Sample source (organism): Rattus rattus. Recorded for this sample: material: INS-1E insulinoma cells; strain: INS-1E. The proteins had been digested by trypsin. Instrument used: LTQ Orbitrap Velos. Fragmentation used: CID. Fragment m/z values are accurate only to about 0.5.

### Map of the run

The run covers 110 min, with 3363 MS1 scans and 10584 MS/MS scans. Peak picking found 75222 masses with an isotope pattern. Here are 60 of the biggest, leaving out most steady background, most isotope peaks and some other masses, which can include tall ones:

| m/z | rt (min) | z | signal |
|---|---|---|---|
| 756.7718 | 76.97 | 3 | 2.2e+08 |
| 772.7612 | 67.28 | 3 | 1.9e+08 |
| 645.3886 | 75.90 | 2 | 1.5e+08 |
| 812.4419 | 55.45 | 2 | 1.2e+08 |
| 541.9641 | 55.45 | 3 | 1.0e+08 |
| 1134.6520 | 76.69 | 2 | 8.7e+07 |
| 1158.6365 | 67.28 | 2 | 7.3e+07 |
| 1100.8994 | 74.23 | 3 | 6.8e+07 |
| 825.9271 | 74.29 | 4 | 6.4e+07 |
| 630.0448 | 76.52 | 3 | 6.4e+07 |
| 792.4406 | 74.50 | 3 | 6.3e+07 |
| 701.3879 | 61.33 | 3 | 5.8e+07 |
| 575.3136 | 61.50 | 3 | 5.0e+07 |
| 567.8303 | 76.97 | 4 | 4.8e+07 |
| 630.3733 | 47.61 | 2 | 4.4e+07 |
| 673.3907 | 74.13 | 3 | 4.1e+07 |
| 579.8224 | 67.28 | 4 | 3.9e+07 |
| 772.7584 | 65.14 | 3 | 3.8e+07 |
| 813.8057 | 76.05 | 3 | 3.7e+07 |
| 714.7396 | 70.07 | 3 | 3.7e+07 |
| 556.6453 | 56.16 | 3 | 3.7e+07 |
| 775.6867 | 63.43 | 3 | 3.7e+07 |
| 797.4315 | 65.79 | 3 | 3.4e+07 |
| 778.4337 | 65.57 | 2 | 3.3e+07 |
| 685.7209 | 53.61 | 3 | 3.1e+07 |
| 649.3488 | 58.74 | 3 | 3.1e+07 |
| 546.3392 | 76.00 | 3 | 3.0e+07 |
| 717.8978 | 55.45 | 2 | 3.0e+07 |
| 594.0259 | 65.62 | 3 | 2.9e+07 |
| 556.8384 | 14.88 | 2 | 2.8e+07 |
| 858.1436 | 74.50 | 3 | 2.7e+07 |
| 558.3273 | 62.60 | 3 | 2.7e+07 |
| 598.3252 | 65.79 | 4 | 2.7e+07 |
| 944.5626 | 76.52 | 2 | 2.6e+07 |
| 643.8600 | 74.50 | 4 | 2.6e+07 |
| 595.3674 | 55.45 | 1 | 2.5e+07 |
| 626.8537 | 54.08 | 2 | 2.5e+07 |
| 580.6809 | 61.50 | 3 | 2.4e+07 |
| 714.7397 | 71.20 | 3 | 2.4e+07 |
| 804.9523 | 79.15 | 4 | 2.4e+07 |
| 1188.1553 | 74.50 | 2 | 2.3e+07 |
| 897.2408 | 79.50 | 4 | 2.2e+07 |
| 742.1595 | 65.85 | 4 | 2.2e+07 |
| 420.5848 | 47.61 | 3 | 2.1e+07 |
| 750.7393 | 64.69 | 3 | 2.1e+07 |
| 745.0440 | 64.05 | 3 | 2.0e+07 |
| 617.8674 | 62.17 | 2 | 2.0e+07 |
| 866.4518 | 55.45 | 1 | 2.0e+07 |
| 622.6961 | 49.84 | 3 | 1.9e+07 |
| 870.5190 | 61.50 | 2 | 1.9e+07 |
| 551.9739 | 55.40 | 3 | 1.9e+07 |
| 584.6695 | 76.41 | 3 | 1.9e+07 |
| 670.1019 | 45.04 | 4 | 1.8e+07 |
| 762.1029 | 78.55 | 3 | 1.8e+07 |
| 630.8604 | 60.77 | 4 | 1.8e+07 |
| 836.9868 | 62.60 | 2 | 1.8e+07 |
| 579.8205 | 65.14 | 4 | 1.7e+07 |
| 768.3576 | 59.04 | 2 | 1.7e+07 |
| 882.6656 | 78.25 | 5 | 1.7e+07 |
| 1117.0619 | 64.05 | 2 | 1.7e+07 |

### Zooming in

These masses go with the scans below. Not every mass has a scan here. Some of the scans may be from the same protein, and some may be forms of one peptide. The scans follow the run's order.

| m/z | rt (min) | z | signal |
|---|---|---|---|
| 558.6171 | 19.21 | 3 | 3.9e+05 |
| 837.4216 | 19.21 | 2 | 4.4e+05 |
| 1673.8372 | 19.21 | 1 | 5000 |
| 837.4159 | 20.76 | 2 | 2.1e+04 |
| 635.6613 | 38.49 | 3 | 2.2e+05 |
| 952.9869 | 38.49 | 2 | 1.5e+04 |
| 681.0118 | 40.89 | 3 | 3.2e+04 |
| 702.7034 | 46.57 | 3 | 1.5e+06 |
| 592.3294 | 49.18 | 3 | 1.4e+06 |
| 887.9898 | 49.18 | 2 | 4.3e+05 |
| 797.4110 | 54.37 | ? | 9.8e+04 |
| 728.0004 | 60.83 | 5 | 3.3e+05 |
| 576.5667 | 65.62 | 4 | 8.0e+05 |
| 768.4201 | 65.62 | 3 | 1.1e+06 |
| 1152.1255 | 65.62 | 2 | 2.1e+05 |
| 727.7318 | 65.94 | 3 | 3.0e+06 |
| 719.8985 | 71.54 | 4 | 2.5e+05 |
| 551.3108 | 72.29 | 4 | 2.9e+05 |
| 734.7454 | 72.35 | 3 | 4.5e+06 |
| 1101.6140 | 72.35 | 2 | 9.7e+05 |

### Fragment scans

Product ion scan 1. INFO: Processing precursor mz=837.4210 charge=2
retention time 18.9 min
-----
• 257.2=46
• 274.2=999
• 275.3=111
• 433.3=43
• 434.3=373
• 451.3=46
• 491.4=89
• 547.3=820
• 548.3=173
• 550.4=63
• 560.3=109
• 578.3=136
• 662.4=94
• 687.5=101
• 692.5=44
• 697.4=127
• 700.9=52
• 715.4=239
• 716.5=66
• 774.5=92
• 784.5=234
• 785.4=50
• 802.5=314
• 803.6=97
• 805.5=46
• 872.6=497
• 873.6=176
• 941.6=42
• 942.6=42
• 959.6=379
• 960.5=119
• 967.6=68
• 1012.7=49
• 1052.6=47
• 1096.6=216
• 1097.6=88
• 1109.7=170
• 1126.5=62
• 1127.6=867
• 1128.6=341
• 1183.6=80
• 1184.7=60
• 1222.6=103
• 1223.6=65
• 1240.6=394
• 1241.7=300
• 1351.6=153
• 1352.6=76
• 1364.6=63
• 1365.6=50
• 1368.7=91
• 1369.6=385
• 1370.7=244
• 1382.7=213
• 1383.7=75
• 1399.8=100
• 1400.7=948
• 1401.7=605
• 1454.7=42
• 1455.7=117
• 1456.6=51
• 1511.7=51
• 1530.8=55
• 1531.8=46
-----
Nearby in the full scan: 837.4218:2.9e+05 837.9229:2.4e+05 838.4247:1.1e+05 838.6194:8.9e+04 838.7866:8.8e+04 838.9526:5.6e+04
Interpretation: (+304.21)-EGSHSPLDSADVR - 99%
Labelled peaks:
-----
• 257.2=46 (y_2-NH3)
• 274.2=999 (y_2)
• 275.3=111 (unassigned)
• 433.3=43 (unassigned)
• 434.3=373 (b_1)
• 451.3=46 (unassigned)
• 491.4=89 (b_2)
• 547.3=820 (y_5)
• 548.3=173 (y_5 13C)
• 550.4=63 (a_3)
• 560.3=109 (b_3-H2O)
• 578.3=136 (b_3)
• 662.4=94 (y_6)
• 687.5=101 (a_4)
• 692.5=44 (unassigned)
• 697.4=127 (b_4-H2O)
• 700.9=52 (b_11++)
• 715.4=239 (b_4)
• 716.5=66 (b_4 13C)
• 774.5=92 (a_5)
• 784.5=234 (b_5-H2O)
• 785.4=50 (unassigned)
• 802.5=314 (b_5)
• 803.6=97 (b_5 13C)
• 805.5=46 (unassigned)
• 872.6=497 (y_8)
• 873.6=176 (y_8 13C)
• 941.6=42 (y_9-H2O)
• 942.6=42 (unassigned)
• 959.6=379 (y_9)
• 960.5=119 (y_9 13C)
• 967.6=68 (unassigned)
• 1012.7=49 (b_7)
• 1052.6=47 (unassigned)
• 1096.6=216 (y_10)
• 1097.6=88 (y_10 13C)
• 1109.7=170 (b_8-H2O)
• 1126.5=62 (unassigned)
• 1127.6=867 (b_8)
• 1128.6=341 (b_8 13C)
• 1183.6=80 (y_11)
• 1184.7=60 (y_11 13C)
• 1222.6=103 (y_12-H2O)
• 1223.6=65 (unassigned)
• 1240.6=394 (y_12)
• 1241.7=300 (y_12 13C)
• 1351.6=153 (unassigned)
• 1352.6=76 (unassigned)
• 1364.6=63 (unassigned)
• 1365.6=50 (unassigned)
• 1368.7=91 (unassigned)
• 1369.6=385 (unassigned)
• 1370.7=244 (unassigned)
• 1382.7=213 (b_11-H2O)
• 1383.7=75 (unassigned)
• 1399.8=100 (unassigned)
• 1400.7=948 (b_11)
• 1401.7=605 (b_11 13C)
• 1454.7=42 (unassigned)
• 1455.7=117 (unassigned)
• 1456.6=51 (unassigned)
• 1511.7=51 (unassigned)
• 1530.8=55 (unassigned)
• 1531.8=46 (unassigned)
-----

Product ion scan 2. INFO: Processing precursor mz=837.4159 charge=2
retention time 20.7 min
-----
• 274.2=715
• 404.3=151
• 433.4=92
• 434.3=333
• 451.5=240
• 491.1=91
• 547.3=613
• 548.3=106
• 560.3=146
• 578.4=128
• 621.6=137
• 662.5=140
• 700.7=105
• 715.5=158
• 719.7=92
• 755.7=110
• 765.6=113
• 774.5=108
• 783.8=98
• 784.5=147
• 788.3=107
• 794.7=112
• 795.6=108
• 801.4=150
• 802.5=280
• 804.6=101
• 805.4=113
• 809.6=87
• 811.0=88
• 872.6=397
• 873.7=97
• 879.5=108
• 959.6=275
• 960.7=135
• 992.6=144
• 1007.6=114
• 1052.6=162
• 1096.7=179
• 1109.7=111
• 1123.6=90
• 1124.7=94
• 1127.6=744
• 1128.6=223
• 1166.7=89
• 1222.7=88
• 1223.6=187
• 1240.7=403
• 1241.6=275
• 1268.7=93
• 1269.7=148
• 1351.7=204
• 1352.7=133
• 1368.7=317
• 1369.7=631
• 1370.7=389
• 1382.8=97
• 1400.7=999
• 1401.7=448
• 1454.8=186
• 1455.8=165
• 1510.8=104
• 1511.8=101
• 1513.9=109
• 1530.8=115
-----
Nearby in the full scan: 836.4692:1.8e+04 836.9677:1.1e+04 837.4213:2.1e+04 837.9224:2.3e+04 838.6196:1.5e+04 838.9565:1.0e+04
The same precursor as scan 1, but 2 min later. Shared peaks include scan 1's b_11, y_2, y_5, y_6, y_8, y_9, y_10 and y_12.
Interpretation: (+304.21)-EGSHSPLDSADVR - 90%
Labelled peaks:
-----
• 274.2=715 (y_2)
• 404.3=151 (unassigned)
• 433.4=92 (unassigned)
• 434.3=333 (b_1)
• 451.5=240 (unassigned)
• 491.1=91 (unassigned)
• 547.3=613 (y_5)
• 548.3=106 (y_5 13C)
• 560.3=146 (b_3-H2O)
• 578.4=128 (b_3)
• 621.6=137 (unassigned)
• 662.5=140 (y_6)
• 700.7=105 (unassigned)
• 715.5=158 (b_4)
• 719.7=92 (unassigned)
• 755.7=110 (unassigned)
• 765.6=113 (unassigned)
• 774.5=108 (a_5)
• 783.8=98 (unassigned)
• 784.5=147 (b_5-H2O)
• 788.3=107 (unassigned)
• 794.7=112 (unassigned)
• 795.6=108 (unassigned)
• 801.4=150 (unassigned)
• 802.5=280 (b_5)
• 804.6=101 (unassigned)
• 805.4=113 (unassigned)
• 809.6=87 (unassigned)
• 811.0=88 (unassigned)
• 872.6=397 (y_8)
• 873.7=97 (y_8 13C)
• 879.5=108 (unassigned)
• 959.6=275 (y_9)
• 960.7=135 (y_9 13C)
• 992.6=144 (unassigned)
• 1007.6=114 (unassigned)
• 1052.6=162 (unassigned)
• 1096.7=179 (y_10)
• 1109.7=111 (unassigned)
• 1123.6=90 (unassigned)
• 1124.7=94 (unassigned)
• 1127.6=744 (b_8)
• 1128.6=223 (b_8 13C)
• 1166.7=89 (unassigned)
• 1222.7=88 (unassigned)
• 1223.6=187 (y_12-NH3)
• 1240.7=403 (y_12)
• 1241.6=275 (y_12 13C)
• 1268.7=93 (unassigned)
• 1269.7=148 (unassigned)
• 1351.7=204 (unassigned)
• 1352.7=133 (unassigned)
• 1368.7=317 (unassigned)
• 1369.7=631 (unassigned)
• 1370.7=389 (unassigned)
• 1382.8=97 (b_11-H2O)
• 1400.7=999 (b_11)
• 1401.7=448 (b_11 13C)
• 1454.8=186 (unassigned)
• 1455.8=165 (unassigned)
• 1510.8=104 (unassigned)
• 1511.8=101 (unassigned)
• 1513.9=109 (unassigned)
• 1530.8=115 (unassigned)
-----

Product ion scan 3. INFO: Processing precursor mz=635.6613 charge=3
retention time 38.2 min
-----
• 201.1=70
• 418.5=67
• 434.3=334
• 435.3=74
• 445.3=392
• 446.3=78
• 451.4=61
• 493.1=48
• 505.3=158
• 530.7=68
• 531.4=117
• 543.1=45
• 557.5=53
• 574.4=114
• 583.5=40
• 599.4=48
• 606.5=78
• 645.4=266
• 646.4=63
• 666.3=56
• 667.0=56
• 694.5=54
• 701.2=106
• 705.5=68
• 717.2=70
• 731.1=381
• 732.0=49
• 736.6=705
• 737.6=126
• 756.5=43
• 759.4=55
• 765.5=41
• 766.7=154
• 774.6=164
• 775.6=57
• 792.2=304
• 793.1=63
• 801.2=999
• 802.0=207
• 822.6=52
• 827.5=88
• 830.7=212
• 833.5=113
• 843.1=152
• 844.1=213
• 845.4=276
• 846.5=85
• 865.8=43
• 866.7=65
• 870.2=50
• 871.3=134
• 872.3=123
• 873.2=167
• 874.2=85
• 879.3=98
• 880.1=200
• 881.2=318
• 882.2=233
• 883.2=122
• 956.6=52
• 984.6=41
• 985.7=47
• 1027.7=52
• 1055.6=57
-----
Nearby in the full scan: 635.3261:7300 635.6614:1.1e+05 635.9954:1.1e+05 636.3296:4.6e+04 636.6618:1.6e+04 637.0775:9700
Interpretation: (+304.21)-EAEAQARAEAEAQAR - 99%
Labelled peaks:
-----
• 201.1=70 (unassigned)
• 418.5=67 (unassigned)
• 434.3=334 (b_1)
• 435.3=74 (b_1 13C)
• 445.3=392 (y_4)
• 446.3=78 (y_4 13C)
• 451.4=61 (unassigned)
• 493.1=48 (unassigned)
• 505.3=158 (b_2)
• 530.7=68 (unassigned)
• 531.4=117 (unassigned)
• 543.1=45 (unassigned)
• 557.5=53 (unassigned)
• 574.4=114 (y_5)
• 583.5=40 (unassigned)
• 599.4=48 (unassigned)
• 606.5=78 (a_3)
• 645.4=266 (y_6)
• 646.4=63 (y_6 13C)
• 666.3=56 (b_10++)
• 667.0=56 (unassigned)
• 694.5=54 (unassigned)
• 701.2=106 (y_13++)
• 705.5=68 (b_4)
• 717.2=70 (unassigned)
• 731.1=381 (b_11++)
• 732.0=49 (unassigned)
• 736.6=705 (y_14++)
• 737.6=126 (unassigned)
• 756.5=43 (y_7-H2O)
• 759.4=55 (unassigned)
• 765.5=41 (unassigned)
• 766.7=154 (b_12++)
• 774.6=164 (y_7)
• 775.6=57 (y_7 13C)
• 792.2=304 (unassigned)
• 793.1=63 (unassigned)
• 801.2=999 (unassigned)
• 802.0=207 (unassigned)
• 822.6=52 (unassigned)
• 827.5=88 (unassigned)
• 830.7=212 (b_13++)
• 833.5=113 (b_5)
• 843.1=152 (unassigned)
• 844.1=213 (unassigned)
• 845.4=276 (y_8)
• 846.5=85 (y_8 13C)
• 865.8=43 (unassigned)
• 866.7=65 (unassigned)
• 870.2=50 (unassigned)
• 871.3=134 (unassigned)
• 872.3=123 (unassigned)
• 873.2=167 (unassigned)
• 874.2=85 (unassigned)
• 879.3=98 (unassigned)
• 880.1=200 (unassigned)
• 881.2=318 (unassigned)
• 882.2=233 (unassigned)
• 883.2=122 (unassigned)
• 956.6=52 (unassigned)
• 984.6=41 (y_9-NH3)
• 985.7=47 (unassigned)
• 1027.7=52 (unassigned)
• 1055.6=57 (y_10-NH3)
-----

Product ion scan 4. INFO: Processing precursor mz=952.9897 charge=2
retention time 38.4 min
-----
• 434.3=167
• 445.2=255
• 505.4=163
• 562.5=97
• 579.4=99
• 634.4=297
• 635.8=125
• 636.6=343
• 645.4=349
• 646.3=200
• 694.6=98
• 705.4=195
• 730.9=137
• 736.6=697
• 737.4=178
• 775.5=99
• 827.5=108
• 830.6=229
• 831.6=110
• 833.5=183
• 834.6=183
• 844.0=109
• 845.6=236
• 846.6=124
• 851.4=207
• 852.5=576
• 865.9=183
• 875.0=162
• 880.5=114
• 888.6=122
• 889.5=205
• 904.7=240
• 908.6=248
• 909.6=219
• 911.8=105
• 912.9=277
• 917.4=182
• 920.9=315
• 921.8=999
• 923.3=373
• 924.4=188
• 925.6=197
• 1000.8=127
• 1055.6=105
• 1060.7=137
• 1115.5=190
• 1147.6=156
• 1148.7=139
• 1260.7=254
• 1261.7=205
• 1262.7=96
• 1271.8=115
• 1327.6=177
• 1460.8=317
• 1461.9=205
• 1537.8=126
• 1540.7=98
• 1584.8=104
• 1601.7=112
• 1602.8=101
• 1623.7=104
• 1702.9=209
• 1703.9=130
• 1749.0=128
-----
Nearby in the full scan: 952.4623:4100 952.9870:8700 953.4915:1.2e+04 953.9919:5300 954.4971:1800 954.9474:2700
The same neutral mass as scan 3, at another charge and at about the same time. The peaks in common include that scan's b_4, b_5, b_11++, b_13++, y_4, y_6, y_8 and y_14++.
Interpretation: (+304.21)-EAEAQARAEAEAQAR - 99%
Labelled peaks:
-----
• 434.3=167 (b_1)
• 445.2=255 (y_4)
• 505.4=163 (b_2)
• 562.5=97 (unassigned)
• 579.4=99 (unassigned)
• 634.4=297 (b_3)
• 635.8=125 (unassigned)
• 636.6=343 (y_12++)
• 645.4=349 (y_6)
• 646.3=200 (unassigned)
• 694.6=98 (unassigned)
• 705.4=195 (b_4)
• 730.9=137 (b_11++)
• 736.6=697 (y_14++)
• 737.4=178 (unassigned)
• 775.5=99 (unassigned)
• 827.5=108 (unassigned)
• 830.6=229 (b_13++)
• 831.6=110 (unassigned)
• 833.5=183 (b_5)
• 834.6=183 (unassigned)
• 844.0=109 (unassigned)
• 845.6=236 (y_8)
• 846.6=124 (y_8 13C)
• 851.4=207 (unassigned)
• 852.5=576 (unassigned)
• 865.9=183 (unassigned)
• 875.0=162 (unassigned)
• 880.5=114 (unassigned)
• 888.6=122 (unassigned)
• 889.5=205 (unassigned)
• 904.7=240 (unassigned)
• 908.6=248 (unassigned)
• 909.6=219 (unassigned)
• 911.8=105 (unassigned)
• 912.9=277 (unassigned)
• 917.4=182 (unassigned)
• 920.9=315 (unassigned)
• 921.8=999 (unassigned)
• 923.3=373 (unassigned)
• 924.4=188 (unassigned)
• 925.6=197 (unassigned)
• 1000.8=127 (unassigned)
• 1055.6=105 (y_10-NH3)
• 1060.7=137 (b_7)
• 1115.5=190 (unassigned)
• 1147.6=156 (unassigned)
• 1148.7=139 (unassigned)
• 1260.7=254 (b_9)
• 1261.7=205 (b_9 13C)
• 1262.7=96 (unassigned)
• 1271.8=115 (y_12)
• 1327.6=177 (unassigned)
• 1460.8=317 (b_11)
• 1461.9=205 (b_11 13C)
• 1537.8=126 (unassigned)
• 1540.7=98 (unassigned)
• 1584.8=104 (unassigned)
• 1601.7=112 (unassigned)
• 1602.8=101 (unassigned)
• 1623.7=104 (unassigned)
• 1702.9=209 (a_14)
• 1703.9=130 (unassigned)
• 1749.0=128 (unassigned)
-----

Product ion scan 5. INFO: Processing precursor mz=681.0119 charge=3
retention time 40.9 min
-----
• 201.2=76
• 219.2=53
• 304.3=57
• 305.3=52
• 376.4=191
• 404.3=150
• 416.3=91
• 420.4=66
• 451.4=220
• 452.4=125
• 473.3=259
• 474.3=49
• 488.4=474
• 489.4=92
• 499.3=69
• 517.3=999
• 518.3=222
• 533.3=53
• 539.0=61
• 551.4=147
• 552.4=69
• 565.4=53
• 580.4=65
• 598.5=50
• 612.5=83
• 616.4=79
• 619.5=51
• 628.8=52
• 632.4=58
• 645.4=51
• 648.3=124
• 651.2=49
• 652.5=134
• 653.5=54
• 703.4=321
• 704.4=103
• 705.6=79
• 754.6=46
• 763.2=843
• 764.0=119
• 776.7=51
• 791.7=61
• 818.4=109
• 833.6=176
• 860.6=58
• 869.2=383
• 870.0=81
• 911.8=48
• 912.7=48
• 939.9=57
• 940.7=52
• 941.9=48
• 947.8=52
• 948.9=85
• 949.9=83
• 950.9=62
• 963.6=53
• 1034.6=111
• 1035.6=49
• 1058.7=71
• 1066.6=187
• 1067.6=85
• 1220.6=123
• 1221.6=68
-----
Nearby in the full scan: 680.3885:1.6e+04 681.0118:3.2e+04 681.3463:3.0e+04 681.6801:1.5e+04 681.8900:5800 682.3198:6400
Interpretation: (+304.21)-ALSRQDTFDADTPGSR - 99%
Labelled peaks:
-----
• 201.2=76 (unassigned)
• 219.2=53 (unassigned)
• 304.3=57 (unassigned)
• 305.3=52 (unassigned)
• 376.4=191 (b_1)
• 404.3=150 (unassigned)
• 416.3=91 (y_4)
• 420.4=66 (unassigned)
• 451.4=220 (unassigned)
• 452.4=125 (unassigned)
• 473.3=259 (unassigned)
• 474.3=49 (unassigned)
• 488.4=474 (b_6++)
• 489.4=92 (unassigned)
• 499.3=69 (y_5-H2O)
• 517.3=999 (y_5)
• 518.3=222 (y_5 13C)
• 533.3=53 (unassigned)
• 539.0=61 (b_7++)
• 551.4=147 (unassigned)
• 552.4=69 (unassigned)
• 565.4=53 (unassigned)
• 580.4=65 (unassigned)
• 598.5=50 (unassigned)
• 612.5=83 (b_8++)
• 616.4=79 (unassigned)
• 619.5=51 (unassigned)
• 628.8=52 (unassigned)
• 632.4=58 (y_6)
• 645.4=51 (unassigned)
• 648.3=124 (unassigned)
• 651.2=49 (unassigned)
• 652.5=134 (unassigned)
• 653.5=54 (unassigned)
• 703.4=321 (y_7)
• 704.4=103 (y_7 13C)
• 705.6=79 (unassigned)
• 754.6=46 (unassigned)
• 763.2=843 (b_11++)
• 764.0=119 (unassigned)
• 776.7=51 (unassigned)
• 791.7=61 (unassigned)
• 818.4=109 (y_8)
• 833.6=176 (y_15++)
• 860.6=58 (b_5)
• 869.2=383 (unassigned)
• 870.0=81 (unassigned)
• 911.8=48 (unassigned)
• 912.7=48 (unassigned)
• 939.9=57 (unassigned)
• 940.7=52 (unassigned)
• 941.9=48 (unassigned)
• 947.8=52 (unassigned)
• 948.9=85 (unassigned)
• 949.9=83 (unassigned)
• 950.9=62 (unassigned)
• 963.6=53 (unassigned)
• 1034.6=111 (unassigned)
• 1035.6=49 (unassigned)
• 1058.7=71 (b_7-H2O)
• 1066.6=187 (y_10)
• 1067.6=85 (y_10 13C)
• 1220.6=123 (unassigned)
• 1221.6=68 (unassigned)
-----

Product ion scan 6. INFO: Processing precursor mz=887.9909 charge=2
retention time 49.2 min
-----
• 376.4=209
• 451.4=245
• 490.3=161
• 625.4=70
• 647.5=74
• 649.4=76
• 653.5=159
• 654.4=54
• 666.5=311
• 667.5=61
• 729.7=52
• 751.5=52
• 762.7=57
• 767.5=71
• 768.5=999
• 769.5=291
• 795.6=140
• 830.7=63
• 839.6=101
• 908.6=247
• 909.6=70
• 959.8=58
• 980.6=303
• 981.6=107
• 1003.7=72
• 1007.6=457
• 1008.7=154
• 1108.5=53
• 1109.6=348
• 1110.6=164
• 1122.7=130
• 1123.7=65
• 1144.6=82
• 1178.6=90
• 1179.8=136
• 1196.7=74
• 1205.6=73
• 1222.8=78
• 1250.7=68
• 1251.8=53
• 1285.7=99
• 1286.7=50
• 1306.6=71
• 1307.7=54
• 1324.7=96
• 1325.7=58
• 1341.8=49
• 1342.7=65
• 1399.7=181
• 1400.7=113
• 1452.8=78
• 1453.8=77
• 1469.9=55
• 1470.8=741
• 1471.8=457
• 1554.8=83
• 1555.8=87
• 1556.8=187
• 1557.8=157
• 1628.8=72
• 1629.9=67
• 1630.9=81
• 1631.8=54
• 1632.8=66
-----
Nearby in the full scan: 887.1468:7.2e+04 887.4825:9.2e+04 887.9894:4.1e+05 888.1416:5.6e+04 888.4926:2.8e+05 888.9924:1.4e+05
Interpretation: (+304.21)-ANYDVLESQK(+304.21) - 99%
Labelled peaks:
-----
• 376.4=209 (b_1)
• 451.4=245 (y_1)
• 490.3=161 (b_2)
• 625.4=70 (a_3)
• 647.5=74 (unassigned)
• 649.4=76 (y_3-NH3)
• 653.5=159 (b_3)
• 654.4=54 (b_3 13C)
• 666.5=311 (y_3)
• 667.5=61 (y_3 13C)
• 729.7=52 (unassigned)
• 751.5=52 (b_4-NH3)
• 762.7=57 (unassigned)
• 767.5=71 (unassigned)
• 768.5=999 (b_4)
• 769.5=291 (b_4 13C)
• 795.6=140 (y_4)
• 830.7=63 (unassigned)
• 839.6=101 (unassigned)
• 908.6=247 (y_5)
• 909.6=70 (y_5 13C)
• 959.8=58 (unassigned)
• 980.6=303 (b_6)
• 981.6=107 (b_6 13C)
• 1003.7=72 (unassigned)
• 1007.6=457 (y_6)
• 1008.7=154 (y_6 13C)
• 1108.5=53 (unassigned)
• 1109.6=348 (b_7)
• 1110.6=164 (b_7 13C)
• 1122.7=130 (y_7)
• 1123.7=65 (y_7 13C)
• 1144.6=82 (unassigned)
• 1178.6=90 (b_8-H2O)
• 1179.8=136 (unassigned)
• 1196.7=74 (b_8)
• 1205.6=73 (unassigned)
• 1222.8=78 (unassigned)
• 1250.7=68 (unassigned)
• 1251.8=53 (unassigned)
• 1285.7=99 (y_8)
• 1286.7=50 (y_8 13C)
• 1306.6=71 (b_9-H2O)
• 1307.7=54 (unassigned)
• 1324.7=96 (b_9)
• 1325.7=58 (b_9 13C)
• 1341.8=49 (unassigned)
• 1342.7=65 (unassigned)
• 1399.7=181 (y_9)
• 1400.7=113 (y_9 13C)
• 1452.8=78 (unassigned)
• 1453.8=77 (unassigned)
• 1469.9=55 (unassigned)
• 1470.8=741 (unassigned)
• 1471.8=457 (unassigned)
• 1554.8=83 (unassigned)
• 1555.8=87 (unassigned)
• 1556.8=187 (unassigned)
• 1557.8=157 (unassigned)
• 1628.8=72 (unassigned)
• 1629.9=67 (unassigned)
• 1630.9=81 (unassigned)
• 1631.8=54 (unassigned)
• 1632.8=66 (unassigned)
-----

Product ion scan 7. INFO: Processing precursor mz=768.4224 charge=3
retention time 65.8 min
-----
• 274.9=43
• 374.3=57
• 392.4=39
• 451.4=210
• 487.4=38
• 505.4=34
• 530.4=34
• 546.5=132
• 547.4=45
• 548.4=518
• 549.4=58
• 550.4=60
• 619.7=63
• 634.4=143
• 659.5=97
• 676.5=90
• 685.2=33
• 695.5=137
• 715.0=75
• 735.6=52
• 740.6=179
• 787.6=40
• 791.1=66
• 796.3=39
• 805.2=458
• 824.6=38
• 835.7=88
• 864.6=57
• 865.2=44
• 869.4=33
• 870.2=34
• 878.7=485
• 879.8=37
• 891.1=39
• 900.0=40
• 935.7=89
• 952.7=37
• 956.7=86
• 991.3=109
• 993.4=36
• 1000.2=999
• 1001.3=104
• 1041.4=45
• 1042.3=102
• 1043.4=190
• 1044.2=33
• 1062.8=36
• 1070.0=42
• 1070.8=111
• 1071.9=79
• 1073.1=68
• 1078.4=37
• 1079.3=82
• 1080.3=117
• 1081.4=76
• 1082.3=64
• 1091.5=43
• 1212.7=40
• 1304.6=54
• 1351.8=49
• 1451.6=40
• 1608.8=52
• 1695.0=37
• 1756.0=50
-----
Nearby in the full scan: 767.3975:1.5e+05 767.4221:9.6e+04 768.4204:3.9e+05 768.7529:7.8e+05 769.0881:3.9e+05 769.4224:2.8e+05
Interpretation: (+304.21)-SLEEGRDFIQEFPK(+304.21) - 99%
Labelled peaks:
-----
• 274.9=43 (y_2++)
• 374.3=57 (unassigned)
• 392.4=39 (b_1)
• 451.4=210 (y_1)
• 487.4=38 (b_2-H2O)
• 505.4=34 (b_2)
• 530.4=34 (y_2-H2O)
• 546.5=132 (b_7++)
• 547.4=45 (unassigned)
• 548.4=518 (y_2)
• 549.4=58 (y_2 13C)
• 550.4=60 (unassigned)
• 619.7=63 (unassigned)
• 634.4=143 (b_3)
• 659.5=97 (unassigned)
• 676.5=90 (b_9++)
• 685.2=33 (unassigned)
• 695.5=137 (y_3)
• 715.0=75 (unassigned)
• 735.6=52 (unassigned)
• 740.6=179 (b_10++)
• 787.6=40 (unassigned)
• 791.1=66 (unassigned)
• 796.3=39 (unassigned)
• 805.2=458 (b_11++)
• 824.6=38 (y_4)
• 835.7=88 (y_11++)
• 864.6=57 (unassigned)
• 865.2=44 (unassigned)
• 869.4=33 (unassigned)
• 870.2=34 (unassigned)
• 878.7=485 (b_12++)
• 879.8=37 (unassigned)
• 891.1=39 (y_12-H2O++)
• 900.0=40 (y_12++)
• 935.7=89 (y_5-NH3)
• 952.7=37 (y_5)
• 956.7=86 (y_13++)
• 991.3=109 (unassigned)
• 993.4=36 (unassigned)
• 1000.2=999 (unassigned)
• 1001.3=104 (unassigned)
• 1041.4=45 (unassigned)
• 1042.3=102 (unassigned)
• 1043.4=190 (unassigned)
• 1044.2=33 (unassigned)
• 1062.8=36 (unassigned)
• 1070.0=42 (unassigned)
• 1070.8=111 (unassigned)
• 1071.9=79 (unassigned)
• 1073.1=68 (unassigned)
• 1078.4=37 (unassigned)
• 1079.3=82 (unassigned)
• 1080.3=117 (unassigned)
• 1081.4=76 (unassigned)
• 1082.3=64 (unassigned)
• 1091.5=43 (b_7)
• 1212.7=40 (y_7)
• 1304.6=54 (unassigned)
• 1351.8=49 (b_9)
• 1451.6=40 (unassigned)
• 1608.8=52 (b_11)
• 1695.0=37 (unassigned)
• 1756.0=50 (b_12)
-----

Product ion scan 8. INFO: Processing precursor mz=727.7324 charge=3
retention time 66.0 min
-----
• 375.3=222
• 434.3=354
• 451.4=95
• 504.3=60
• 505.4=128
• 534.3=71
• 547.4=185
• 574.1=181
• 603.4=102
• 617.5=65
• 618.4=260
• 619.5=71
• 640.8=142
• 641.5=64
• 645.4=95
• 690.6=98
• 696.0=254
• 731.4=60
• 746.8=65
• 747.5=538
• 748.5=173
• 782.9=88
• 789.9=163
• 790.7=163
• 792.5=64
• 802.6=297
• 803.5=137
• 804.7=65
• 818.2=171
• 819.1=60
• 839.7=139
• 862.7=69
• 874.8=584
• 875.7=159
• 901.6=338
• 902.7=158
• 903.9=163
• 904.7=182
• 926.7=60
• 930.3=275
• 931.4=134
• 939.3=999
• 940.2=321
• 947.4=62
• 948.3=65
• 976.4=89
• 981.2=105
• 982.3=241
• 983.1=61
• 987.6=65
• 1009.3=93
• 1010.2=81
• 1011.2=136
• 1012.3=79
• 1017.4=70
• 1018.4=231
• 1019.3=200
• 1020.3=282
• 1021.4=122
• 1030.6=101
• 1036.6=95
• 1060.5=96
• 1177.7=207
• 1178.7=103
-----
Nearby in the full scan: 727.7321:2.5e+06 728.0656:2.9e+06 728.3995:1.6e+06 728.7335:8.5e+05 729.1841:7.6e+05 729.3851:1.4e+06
Interpretation: (+304.21)-EIAETRFEVAQVESLR - 99%
Labelled peaks:
-----
• 375.3=222 (y_3)
• 434.3=354 (b_1)
• 451.4=95 (y_8++)
• 504.3=60 (y_4)
• 505.4=128 (unassigned)
• 534.3=71 (unassigned)
• 547.4=185 (b_2)
• 574.1=181 (unassigned)
• 603.4=102 (y_5)
• 617.5=65 (unassigned)
• 618.4=260 (b_3)
• 619.5=71 (b_3 13C)
• 640.8=142 (b_8++)
• 641.5=64 (unassigned)
• 645.4=95 (unassigned)
• 690.6=98 (b_9++)
• 696.0=254 (unassigned)
• 731.4=60 (y_6)
• 746.8=65 (unassigned)
• 747.5=538 (b_4)
• 748.5=173 (b_4 13C)
• 782.9=88 (unassigned)
• 789.9=163 (b_11++)
• 790.7=163 (unassigned)
• 792.5=64 (unassigned)
• 802.6=297 (y_7)
• 803.5=137 (y_7 13C)
• 804.7=65 (unassigned)
• 818.2=171 (y_14++)
• 819.1=60 (unassigned)
• 839.7=139 (b_12++)
• 862.7=69 (unassigned)
• 874.8=584 (y_15++)
• 875.7=159 (unassigned)
• 901.6=338 (y_8)
• 902.7=158 (y_8 13C)
• 903.9=163 (unassigned)
• 904.7=182 (unassigned)
• 926.7=60 (unassigned)
• 930.3=275 (unassigned)
• 931.4=134 (unassigned)
• 939.3=999 (unassigned)
• 940.2=321 (unassigned)
• 947.4=62 (unassigned)
• 948.3=65 (unassigned)
• 976.4=89 (unassigned)
• 981.2=105 (unassigned)
• 982.3=241 (unassigned)
• 983.1=61 (unassigned)
• 987.6=65 (b_6-NH3)
• 1009.3=93 (unassigned)
• 1010.2=81 (unassigned)
• 1011.2=136 (unassigned)
• 1012.3=79 (unassigned)
• 1017.4=70 (unassigned)
• 1018.4=231 (unassigned)
• 1019.3=200 (unassigned)
• 1020.3=282 (unassigned)
• 1021.4=122 (unassigned)
• 1030.6=101 (y_9)
• 1036.6=95 (unassigned)
• 1060.5=96 (unassigned)
• 1177.7=207 (y_10)
• 1178.7=103 (y_10 13C)
-----

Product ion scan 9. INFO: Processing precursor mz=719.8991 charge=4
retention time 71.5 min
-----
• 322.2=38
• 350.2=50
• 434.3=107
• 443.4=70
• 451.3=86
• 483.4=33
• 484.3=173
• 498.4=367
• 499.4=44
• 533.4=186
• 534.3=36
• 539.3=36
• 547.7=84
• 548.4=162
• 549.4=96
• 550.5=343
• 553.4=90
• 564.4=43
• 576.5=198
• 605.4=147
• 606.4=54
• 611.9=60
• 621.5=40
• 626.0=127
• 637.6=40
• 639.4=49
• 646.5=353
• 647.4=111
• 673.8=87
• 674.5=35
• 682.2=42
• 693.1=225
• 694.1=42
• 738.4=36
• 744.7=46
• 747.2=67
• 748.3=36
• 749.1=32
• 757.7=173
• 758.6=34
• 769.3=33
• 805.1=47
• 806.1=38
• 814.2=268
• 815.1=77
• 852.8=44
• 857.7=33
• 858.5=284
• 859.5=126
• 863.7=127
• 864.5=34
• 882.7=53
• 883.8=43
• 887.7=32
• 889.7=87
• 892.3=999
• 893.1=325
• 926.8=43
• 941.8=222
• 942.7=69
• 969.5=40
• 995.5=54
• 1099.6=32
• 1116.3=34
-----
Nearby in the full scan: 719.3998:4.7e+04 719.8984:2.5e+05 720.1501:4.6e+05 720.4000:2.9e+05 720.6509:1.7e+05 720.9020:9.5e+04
Interpretation: (+304.21)-EVLPDHVGVLEGIDLSPEITRQR - 99%
Labelled peaks:
-----
• 322.2=38 (unassigned)
• 350.2=50 (unassigned)
• 434.3=107 (b_1)
• 443.4=70 (unassigned)
• 451.3=86 (unassigned)
• 483.4=33 (unassigned)
• 484.3=173 (unassigned)
• 498.4=367 (b_6++)
• 499.4=44 (unassigned)
• 533.4=186 (b_2)
• 534.3=36 (b_2 13C)
• 539.3=36 (unassigned)
• 547.7=84 (b_7++)
• 548.4=162 (unassigned)
• 549.4=96 (unassigned)
• 550.5=343 (y_9++)
• 553.4=90 (unassigned)
• 564.4=43 (unassigned)
• 576.5=198 (b_8++)
• 605.4=147 (unassigned)
• 606.4=54 (unassigned)
• 611.9=60 (unassigned)
• 621.5=40 (unassigned)
• 626.0=127 (b_9++)
• 637.6=40 (unassigned)
• 639.4=49 (unassigned)
• 646.5=353 (b_3)
• 647.4=111 (b_3 13C)
• 673.8=87 (unassigned)
• 674.5=35 (unassigned)
• 682.2=42 (unassigned)
• 693.1=225 (y_12++)
• 694.1=42 (unassigned)
• 738.4=36 (unassigned)
• 744.7=46 (unassigned)
• 747.2=67 (unassigned)
• 748.3=36 (unassigned)
• 749.1=32 (unassigned)
• 757.7=173 (y_13++)
• 758.6=34 (unassigned)
• 769.3=33 (unassigned)
• 805.1=47 (unassigned)
• 806.1=38 (unassigned)
• 814.2=268 (y_14++)
• 815.1=77 (unassigned)
• 852.8=44 (unassigned)
• 857.7=33 (unassigned)
• 858.5=284 (b_5)
• 859.5=126 (b_5 13C)
• 863.7=127 (y_15++)
• 864.5=34 (unassigned)
• 882.7=53 (unassigned)
• 883.8=43 (unassigned)
• 887.7=32 (unassigned)
• 889.7=87 (b_14++)
• 892.3=999 (y_16++)
• 893.1=325 (unassigned)
• 926.8=43 (unassigned)
• 941.8=222 (y_17++)
• 942.7=69 (unassigned)
• 969.5=40 (y_8-NH3)
• 995.5=54 (unassigned)
• 1099.6=32 (y_9)
• 1116.3=34 (y_20++)
-----

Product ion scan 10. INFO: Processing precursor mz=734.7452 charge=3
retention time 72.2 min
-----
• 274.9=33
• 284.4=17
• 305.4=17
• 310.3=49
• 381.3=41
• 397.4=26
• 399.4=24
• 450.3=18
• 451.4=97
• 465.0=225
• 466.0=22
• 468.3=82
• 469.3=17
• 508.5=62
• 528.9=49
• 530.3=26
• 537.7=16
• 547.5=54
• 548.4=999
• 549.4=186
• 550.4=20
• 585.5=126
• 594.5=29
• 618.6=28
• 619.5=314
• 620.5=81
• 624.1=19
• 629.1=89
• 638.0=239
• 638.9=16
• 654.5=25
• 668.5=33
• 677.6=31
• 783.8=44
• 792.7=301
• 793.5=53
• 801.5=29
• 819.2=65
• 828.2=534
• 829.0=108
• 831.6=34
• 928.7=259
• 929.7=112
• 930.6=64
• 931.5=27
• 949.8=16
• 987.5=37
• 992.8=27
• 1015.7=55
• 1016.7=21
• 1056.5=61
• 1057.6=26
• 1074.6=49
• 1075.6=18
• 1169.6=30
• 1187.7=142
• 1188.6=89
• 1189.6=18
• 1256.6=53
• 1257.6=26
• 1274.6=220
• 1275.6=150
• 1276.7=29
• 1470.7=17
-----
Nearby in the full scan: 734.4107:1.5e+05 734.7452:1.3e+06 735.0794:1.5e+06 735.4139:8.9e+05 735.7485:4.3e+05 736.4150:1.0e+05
Interpretation: (+304.21)-SFDFEGSLSPVIAPK(+304.21) - 99%
Labelled peaks:
-----
• 274.9=33 (y_2++)
• 284.4=17 (unassigned)
• 305.4=17 (unassigned)
• 310.3=49 (y_3++)
• 381.3=41 (unassigned)
• 397.4=26 (unassigned)
• 399.4=24 (unassigned)
• 450.3=18 (unassigned)
• 451.4=97 (y_1)
• 465.0=225 (y_6++)
• 466.0=22 (unassigned)
• 468.3=82 (unassigned)
• 469.3=17 (unassigned)
• 508.5=62 (y_7++)
• 528.9=49 (b_7-H2O++)
• 530.3=26 (unassigned)
• 537.7=16 (unassigned)
• 547.5=54 (unassigned)
• 548.4=999 (y_2)
• 549.4=186 (y_2 13C)
• 550.4=20 (unassigned)
• 585.5=126 (b_8-H2O++)
• 594.5=29 (b_8++)
• 618.6=28 (unassigned)
• 619.5=314 (y_3)
• 620.5=81 (y_3 13C)
• 624.1=19 (unassigned)
• 629.1=89 (b_9-H2O++)
• 638.0=239 (b_9++)
• 638.9=16 (unassigned)
• 654.5=25 (b_3)
• 668.5=33 (unassigned)
• 677.6=31 (b_10-H2O++)
• 783.8=44 (unassigned)
• 792.7=301 (b_12++)
• 793.5=53 (unassigned)
• 801.5=29 (b_4)
• 819.2=65 (unassigned)
• 828.2=534 (b_13++)
• 829.0=108 (unassigned)
• 831.6=34 (y_5)
• 928.7=259 (y_6)
• 929.7=112 (y_6 13C)
• 930.6=64 (unassigned)
• 931.5=27 (unassigned)
• 949.8=16 (unassigned)
• 987.5=37 (b_6)
• 992.8=27 (unassigned)
• 1015.7=55 (y_7)
• 1016.7=21 (y_7 13C)
• 1056.5=61 (b_7-H2O)
• 1057.6=26 (b_7-H2O 13C)
• 1074.6=49 (b_7)
• 1075.6=18 (b_7 13C)
• 1169.6=30 (b_8-H2O)
• 1187.7=142 (b_8)
• 1188.6=89 (b_8 13C)
• 1189.6=18 (unassigned)
• 1256.6=53 (b_9-H2O)
• 1257.6=26 (b_9-H2O 13C)
• 1274.6=220 (b_9)
• 1275.6=150 (b_9 13C)
• 1276.7=29 (unassigned)
• 1470.7=17 (b_11)
-----

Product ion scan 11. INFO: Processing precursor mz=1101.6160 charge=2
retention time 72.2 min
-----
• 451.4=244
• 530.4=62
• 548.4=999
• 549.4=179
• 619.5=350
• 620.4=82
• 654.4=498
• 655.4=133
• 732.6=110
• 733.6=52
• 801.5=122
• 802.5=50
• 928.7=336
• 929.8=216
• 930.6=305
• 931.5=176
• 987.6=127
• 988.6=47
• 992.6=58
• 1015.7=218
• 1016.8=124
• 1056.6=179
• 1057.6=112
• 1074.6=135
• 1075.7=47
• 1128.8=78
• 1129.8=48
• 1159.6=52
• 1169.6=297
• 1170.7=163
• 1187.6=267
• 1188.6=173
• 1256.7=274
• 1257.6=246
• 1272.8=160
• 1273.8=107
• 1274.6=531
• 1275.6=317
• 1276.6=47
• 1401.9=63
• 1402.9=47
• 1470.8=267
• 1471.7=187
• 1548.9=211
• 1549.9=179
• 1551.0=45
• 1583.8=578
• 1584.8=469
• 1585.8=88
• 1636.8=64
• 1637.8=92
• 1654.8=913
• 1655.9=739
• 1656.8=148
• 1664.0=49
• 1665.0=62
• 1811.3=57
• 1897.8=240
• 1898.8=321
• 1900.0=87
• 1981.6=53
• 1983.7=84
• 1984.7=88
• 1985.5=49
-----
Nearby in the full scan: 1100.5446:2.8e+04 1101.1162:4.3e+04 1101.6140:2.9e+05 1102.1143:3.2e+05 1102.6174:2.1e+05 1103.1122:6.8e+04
The same neutral mass as scan 10, at another charge and at about the same time. The peaks in common include scan 10's b_8, b_9, b_11, y_1, y_2, y_3, y_6 and y_7.
Interpretation: (+304.21)-SFDFEGSLSPVIAPK(+304.21) - 99%
Labelled peaks:
-----
• 451.4=244 (y_1)
• 530.4=62 (y_2-H2O)
• 548.4=999 (y_2)
• 549.4=179 (y_2 13C)
• 619.5=350 (y_3)
• 620.4=82 (y_3 13C)
• 654.4=498 (b_3)
• 655.4=133 (b_3 13C)
• 732.6=110 (y_4)
• 733.6=52 (y_4 13C)
• 801.5=122 (b_4)
• 802.5=50 (b_4 13C)
• 928.7=336 (y_6)
• 929.8=216 (y_6 13C)
• 930.6=305 (b_5)
• 931.5=176 (b_5 13C)
• 987.6=127 (b_6)
• 988.6=47 (b_6 13C)
• 992.6=58 (unassigned)
• 1015.7=218 (y_7)
• 1016.8=124 (y_7 13C)
• 1056.6=179 (b_7-H2O)
• 1057.6=112 (b_7-H2O 13C)
• 1074.6=135 (b_7)
• 1075.7=47 (b_7 13C)
• 1128.8=78 (y_8)
• 1129.8=48 (y_8 13C)
• 1159.6=52 (a_8)
• 1169.6=297 (b_8-H2O)
• 1170.7=163 (b_8-H2O 13C)
• 1187.6=267 (b_8)
• 1188.6=173 (b_8 13C)
• 1256.7=274 (b_9-H2O)
• 1257.6=246 (b_9-H2O 13C)
• 1272.8=160 (y_10)
• 1273.8=107 (y_10 13C)
• 1274.6=531 (b_9)
• 1275.6=317 (b_9 13C)
• 1276.6=47 (unassigned)
• 1401.9=63 (y_11)
• 1402.9=47 (y_11 13C)
• 1470.8=267 (b_11)
• 1471.7=187 (b_11 13C)
• 1548.9=211 (y_12)
• 1549.9=179 (y_12 13C)
• 1551.0=45 (unassigned)
• 1583.8=578 (b_12)
• 1584.8=469 (b_12 13C)
• 1585.8=88 (unassigned)
• 1636.8=64 (b_13-H2O)
• 1637.8=92 (unassigned)
• 1654.8=913 (b_13)
• 1655.9=739 (b_13 13C)
• 1656.8=148 (unassigned)
• 1664.0=49 (y_13)
• 1665.0=62 (y_13 13C)
• 1811.3=57 (unassigned)
• 1897.8=240 (unassigned)
• 1898.8=321 (unassigned)
• 1900.0=87 (unassigned)
• 1981.6=53 (unassigned)
• 1983.7=84 (unassigned)
• 1984.7=88 (unassigned)
• 1985.5=49 (unassigned)
-----

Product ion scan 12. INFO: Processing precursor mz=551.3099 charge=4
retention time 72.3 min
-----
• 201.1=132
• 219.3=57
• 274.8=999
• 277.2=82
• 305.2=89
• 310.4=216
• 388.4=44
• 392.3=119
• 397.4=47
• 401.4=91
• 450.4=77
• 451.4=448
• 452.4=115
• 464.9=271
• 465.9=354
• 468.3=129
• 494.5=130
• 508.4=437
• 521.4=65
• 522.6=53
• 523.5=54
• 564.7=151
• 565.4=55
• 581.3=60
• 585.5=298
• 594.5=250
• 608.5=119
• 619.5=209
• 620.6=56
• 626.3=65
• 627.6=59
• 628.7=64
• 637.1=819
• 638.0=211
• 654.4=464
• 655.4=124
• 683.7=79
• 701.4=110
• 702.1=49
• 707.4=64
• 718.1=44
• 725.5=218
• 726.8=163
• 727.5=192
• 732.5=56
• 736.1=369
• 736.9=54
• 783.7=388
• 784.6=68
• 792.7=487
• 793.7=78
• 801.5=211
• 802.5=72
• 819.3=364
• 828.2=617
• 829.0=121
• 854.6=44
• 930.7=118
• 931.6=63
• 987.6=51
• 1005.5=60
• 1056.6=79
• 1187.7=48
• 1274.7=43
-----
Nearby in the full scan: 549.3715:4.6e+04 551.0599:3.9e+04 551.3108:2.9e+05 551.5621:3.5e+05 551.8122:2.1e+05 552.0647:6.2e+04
The same neutral mass as scan 10, in a different charge state and at about the same time. The peaks in common include scan 10's b_12++, b_13++, y_1, y_2++, y_3, y_3++, y_6++ and y_7++.
Interpretation: (+304.21)-SFDFEGSLSPVIAPK(+304.21) - 99%
Labelled peaks:
-----
• 201.1=132 (unassigned)
• 219.3=57 (unassigned)
• 274.8=999 (y_2++)
• 277.2=82 (unassigned)
• 305.2=89 (unassigned)
• 310.4=216 (y_3++)
• 388.4=44 (unassigned)
• 392.3=119 (b_1)
• 397.4=47 (unassigned)
• 401.4=91 (b_4++)
• 450.4=77 (unassigned)
• 451.4=448 (y_1)
• 452.4=115 (y_1 13C)
• 464.9=271 (y_6++)
• 465.9=354 (b_5++)
• 468.3=129 (unassigned)
• 494.5=130 (b_6++)
• 508.4=437 (y_7++)
• 521.4=65 (b_2-H2O)
• 522.6=53 (unassigned)
• 523.5=54 (unassigned)
• 564.7=151 (y_8++)
• 565.4=55 (unassigned)
• 581.3=60 (unassigned)
• 585.5=298 (b_8-H2O++)
• 594.5=250 (b_8++)
• 608.5=119 (y_9++)
• 619.5=209 (y_3)
• 620.6=56 (y_3 13C)
• 626.3=65 (a_3)
• 627.6=59 (unassigned)
• 628.7=64 (unassigned)
• 637.1=819 (y_10++)
• 638.0=211 (unassigned)
• 654.4=464 (b_3)
• 655.4=124 (b_3 13C)
• 683.7=79 (unassigned)
• 701.4=110 (y_11++)
• 702.1=49 (unassigned)
• 707.4=64 (unassigned)
• 718.1=44 (unassigned)
• 725.5=218 (unassigned)
• 726.8=163 (unassigned)
• 727.5=192 (unassigned)
• 732.5=56 (y_4)
• 736.1=369 (b_11++)
• 736.9=54 (unassigned)
• 783.7=388 (b_12-H2O++)
• 784.6=68 (unassigned)
• 792.7=487 (b_12++)
• 793.7=78 (unassigned)
• 801.5=211 (b_4)
• 802.5=72 (b_4 13C)
• 819.3=364 (b_13-H2O++)
• 828.2=617 (b_13++)
• 829.0=121 (unassigned)
• 854.6=44 (unassigned)
• 930.7=118 (b_5)
• 931.6=63 (b_5 13C)
• 987.6=51 (b_6)
• 1005.5=60 (unassigned)
• 1056.6=79 (b_7-H2O)
• 1187.7=48 (b_8)
• 1274.7=43 (b_9)
-----

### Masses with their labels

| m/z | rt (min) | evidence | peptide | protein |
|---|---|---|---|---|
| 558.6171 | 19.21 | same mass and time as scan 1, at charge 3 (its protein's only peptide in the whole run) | (+304.21)-EGSHSPLDSADVR | Gpsm1 (rests on one peptide) |
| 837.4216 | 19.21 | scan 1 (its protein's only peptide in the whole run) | (+304.21)-EGSHSPLDSADVR | Gpsm1 (rests on one peptide) |
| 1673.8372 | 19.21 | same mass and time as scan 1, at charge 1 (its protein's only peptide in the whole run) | (+304.21)-EGSHSPLDSADVR | Gpsm1 (rests on one peptide) |
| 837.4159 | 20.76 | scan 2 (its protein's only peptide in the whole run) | (+304.21)-EGSHSPLDSADVR | Gpsm1 (rests on one peptide) |
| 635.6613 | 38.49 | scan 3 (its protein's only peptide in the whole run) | (+304.21)-EAEAQARAEAEAQAR | Lmo7 (rests on one peptide) |
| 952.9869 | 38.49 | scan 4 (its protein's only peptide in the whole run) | (+304.21)-EAEAQARAEAEAQAR | Lmo7 (rests on one peptide) |
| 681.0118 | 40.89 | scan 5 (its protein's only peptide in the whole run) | (+304.21)-ALSRQDTFDADTPGSR | Cacnb1 (rests on one peptide) |
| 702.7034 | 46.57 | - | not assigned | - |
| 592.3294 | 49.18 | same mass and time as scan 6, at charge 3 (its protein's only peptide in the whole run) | (+304.21)-ANYDVLESQK(+304.21) | Psmd9 (rests on one peptide) |
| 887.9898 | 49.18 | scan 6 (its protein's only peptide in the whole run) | (+304.21)-ANYDVLESQK(+304.21) | Psmd9 (rests on one peptide) |
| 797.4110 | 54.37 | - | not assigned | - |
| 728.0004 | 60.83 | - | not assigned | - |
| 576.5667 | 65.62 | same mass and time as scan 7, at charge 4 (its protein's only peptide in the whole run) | (+304.21)-SLEEGRDFIQEFPK(+304.21) | Nubp2 (rests on one peptide) |
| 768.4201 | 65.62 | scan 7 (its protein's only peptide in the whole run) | (+304.21)-SLEEGRDFIQEFPK(+304.21) | Nubp2 (rests on one peptide) |
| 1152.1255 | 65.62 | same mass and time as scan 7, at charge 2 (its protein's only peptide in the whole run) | (+304.21)-SLEEGRDFIQEFPK(+304.21) | Nubp2 (rests on one peptide) |
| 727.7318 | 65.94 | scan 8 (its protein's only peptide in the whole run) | (+304.21)-EIAETRFEVAQVESLR | Tpr (rests on one peptide) |
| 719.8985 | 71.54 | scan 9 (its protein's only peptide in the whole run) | (+304.21)-EVLPDHVGVLEGIDLSPEITRQR | Epm2aip1 (rests on one peptide) |
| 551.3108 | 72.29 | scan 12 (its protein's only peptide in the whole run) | (+304.21)-SFDFEGSLSPVIAPK(+304.21) | Anapc1 (rests on one peptide) |
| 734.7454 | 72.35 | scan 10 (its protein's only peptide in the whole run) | (+304.21)-SFDFEGSLSPVIAPK(+304.21) | Anapc1 (rests on one peptide) |
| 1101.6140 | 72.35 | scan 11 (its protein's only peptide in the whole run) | (+304.21)-SFDFEGSLSPVIAPK(+304.21) | Anapc1 (rests on one peptide) |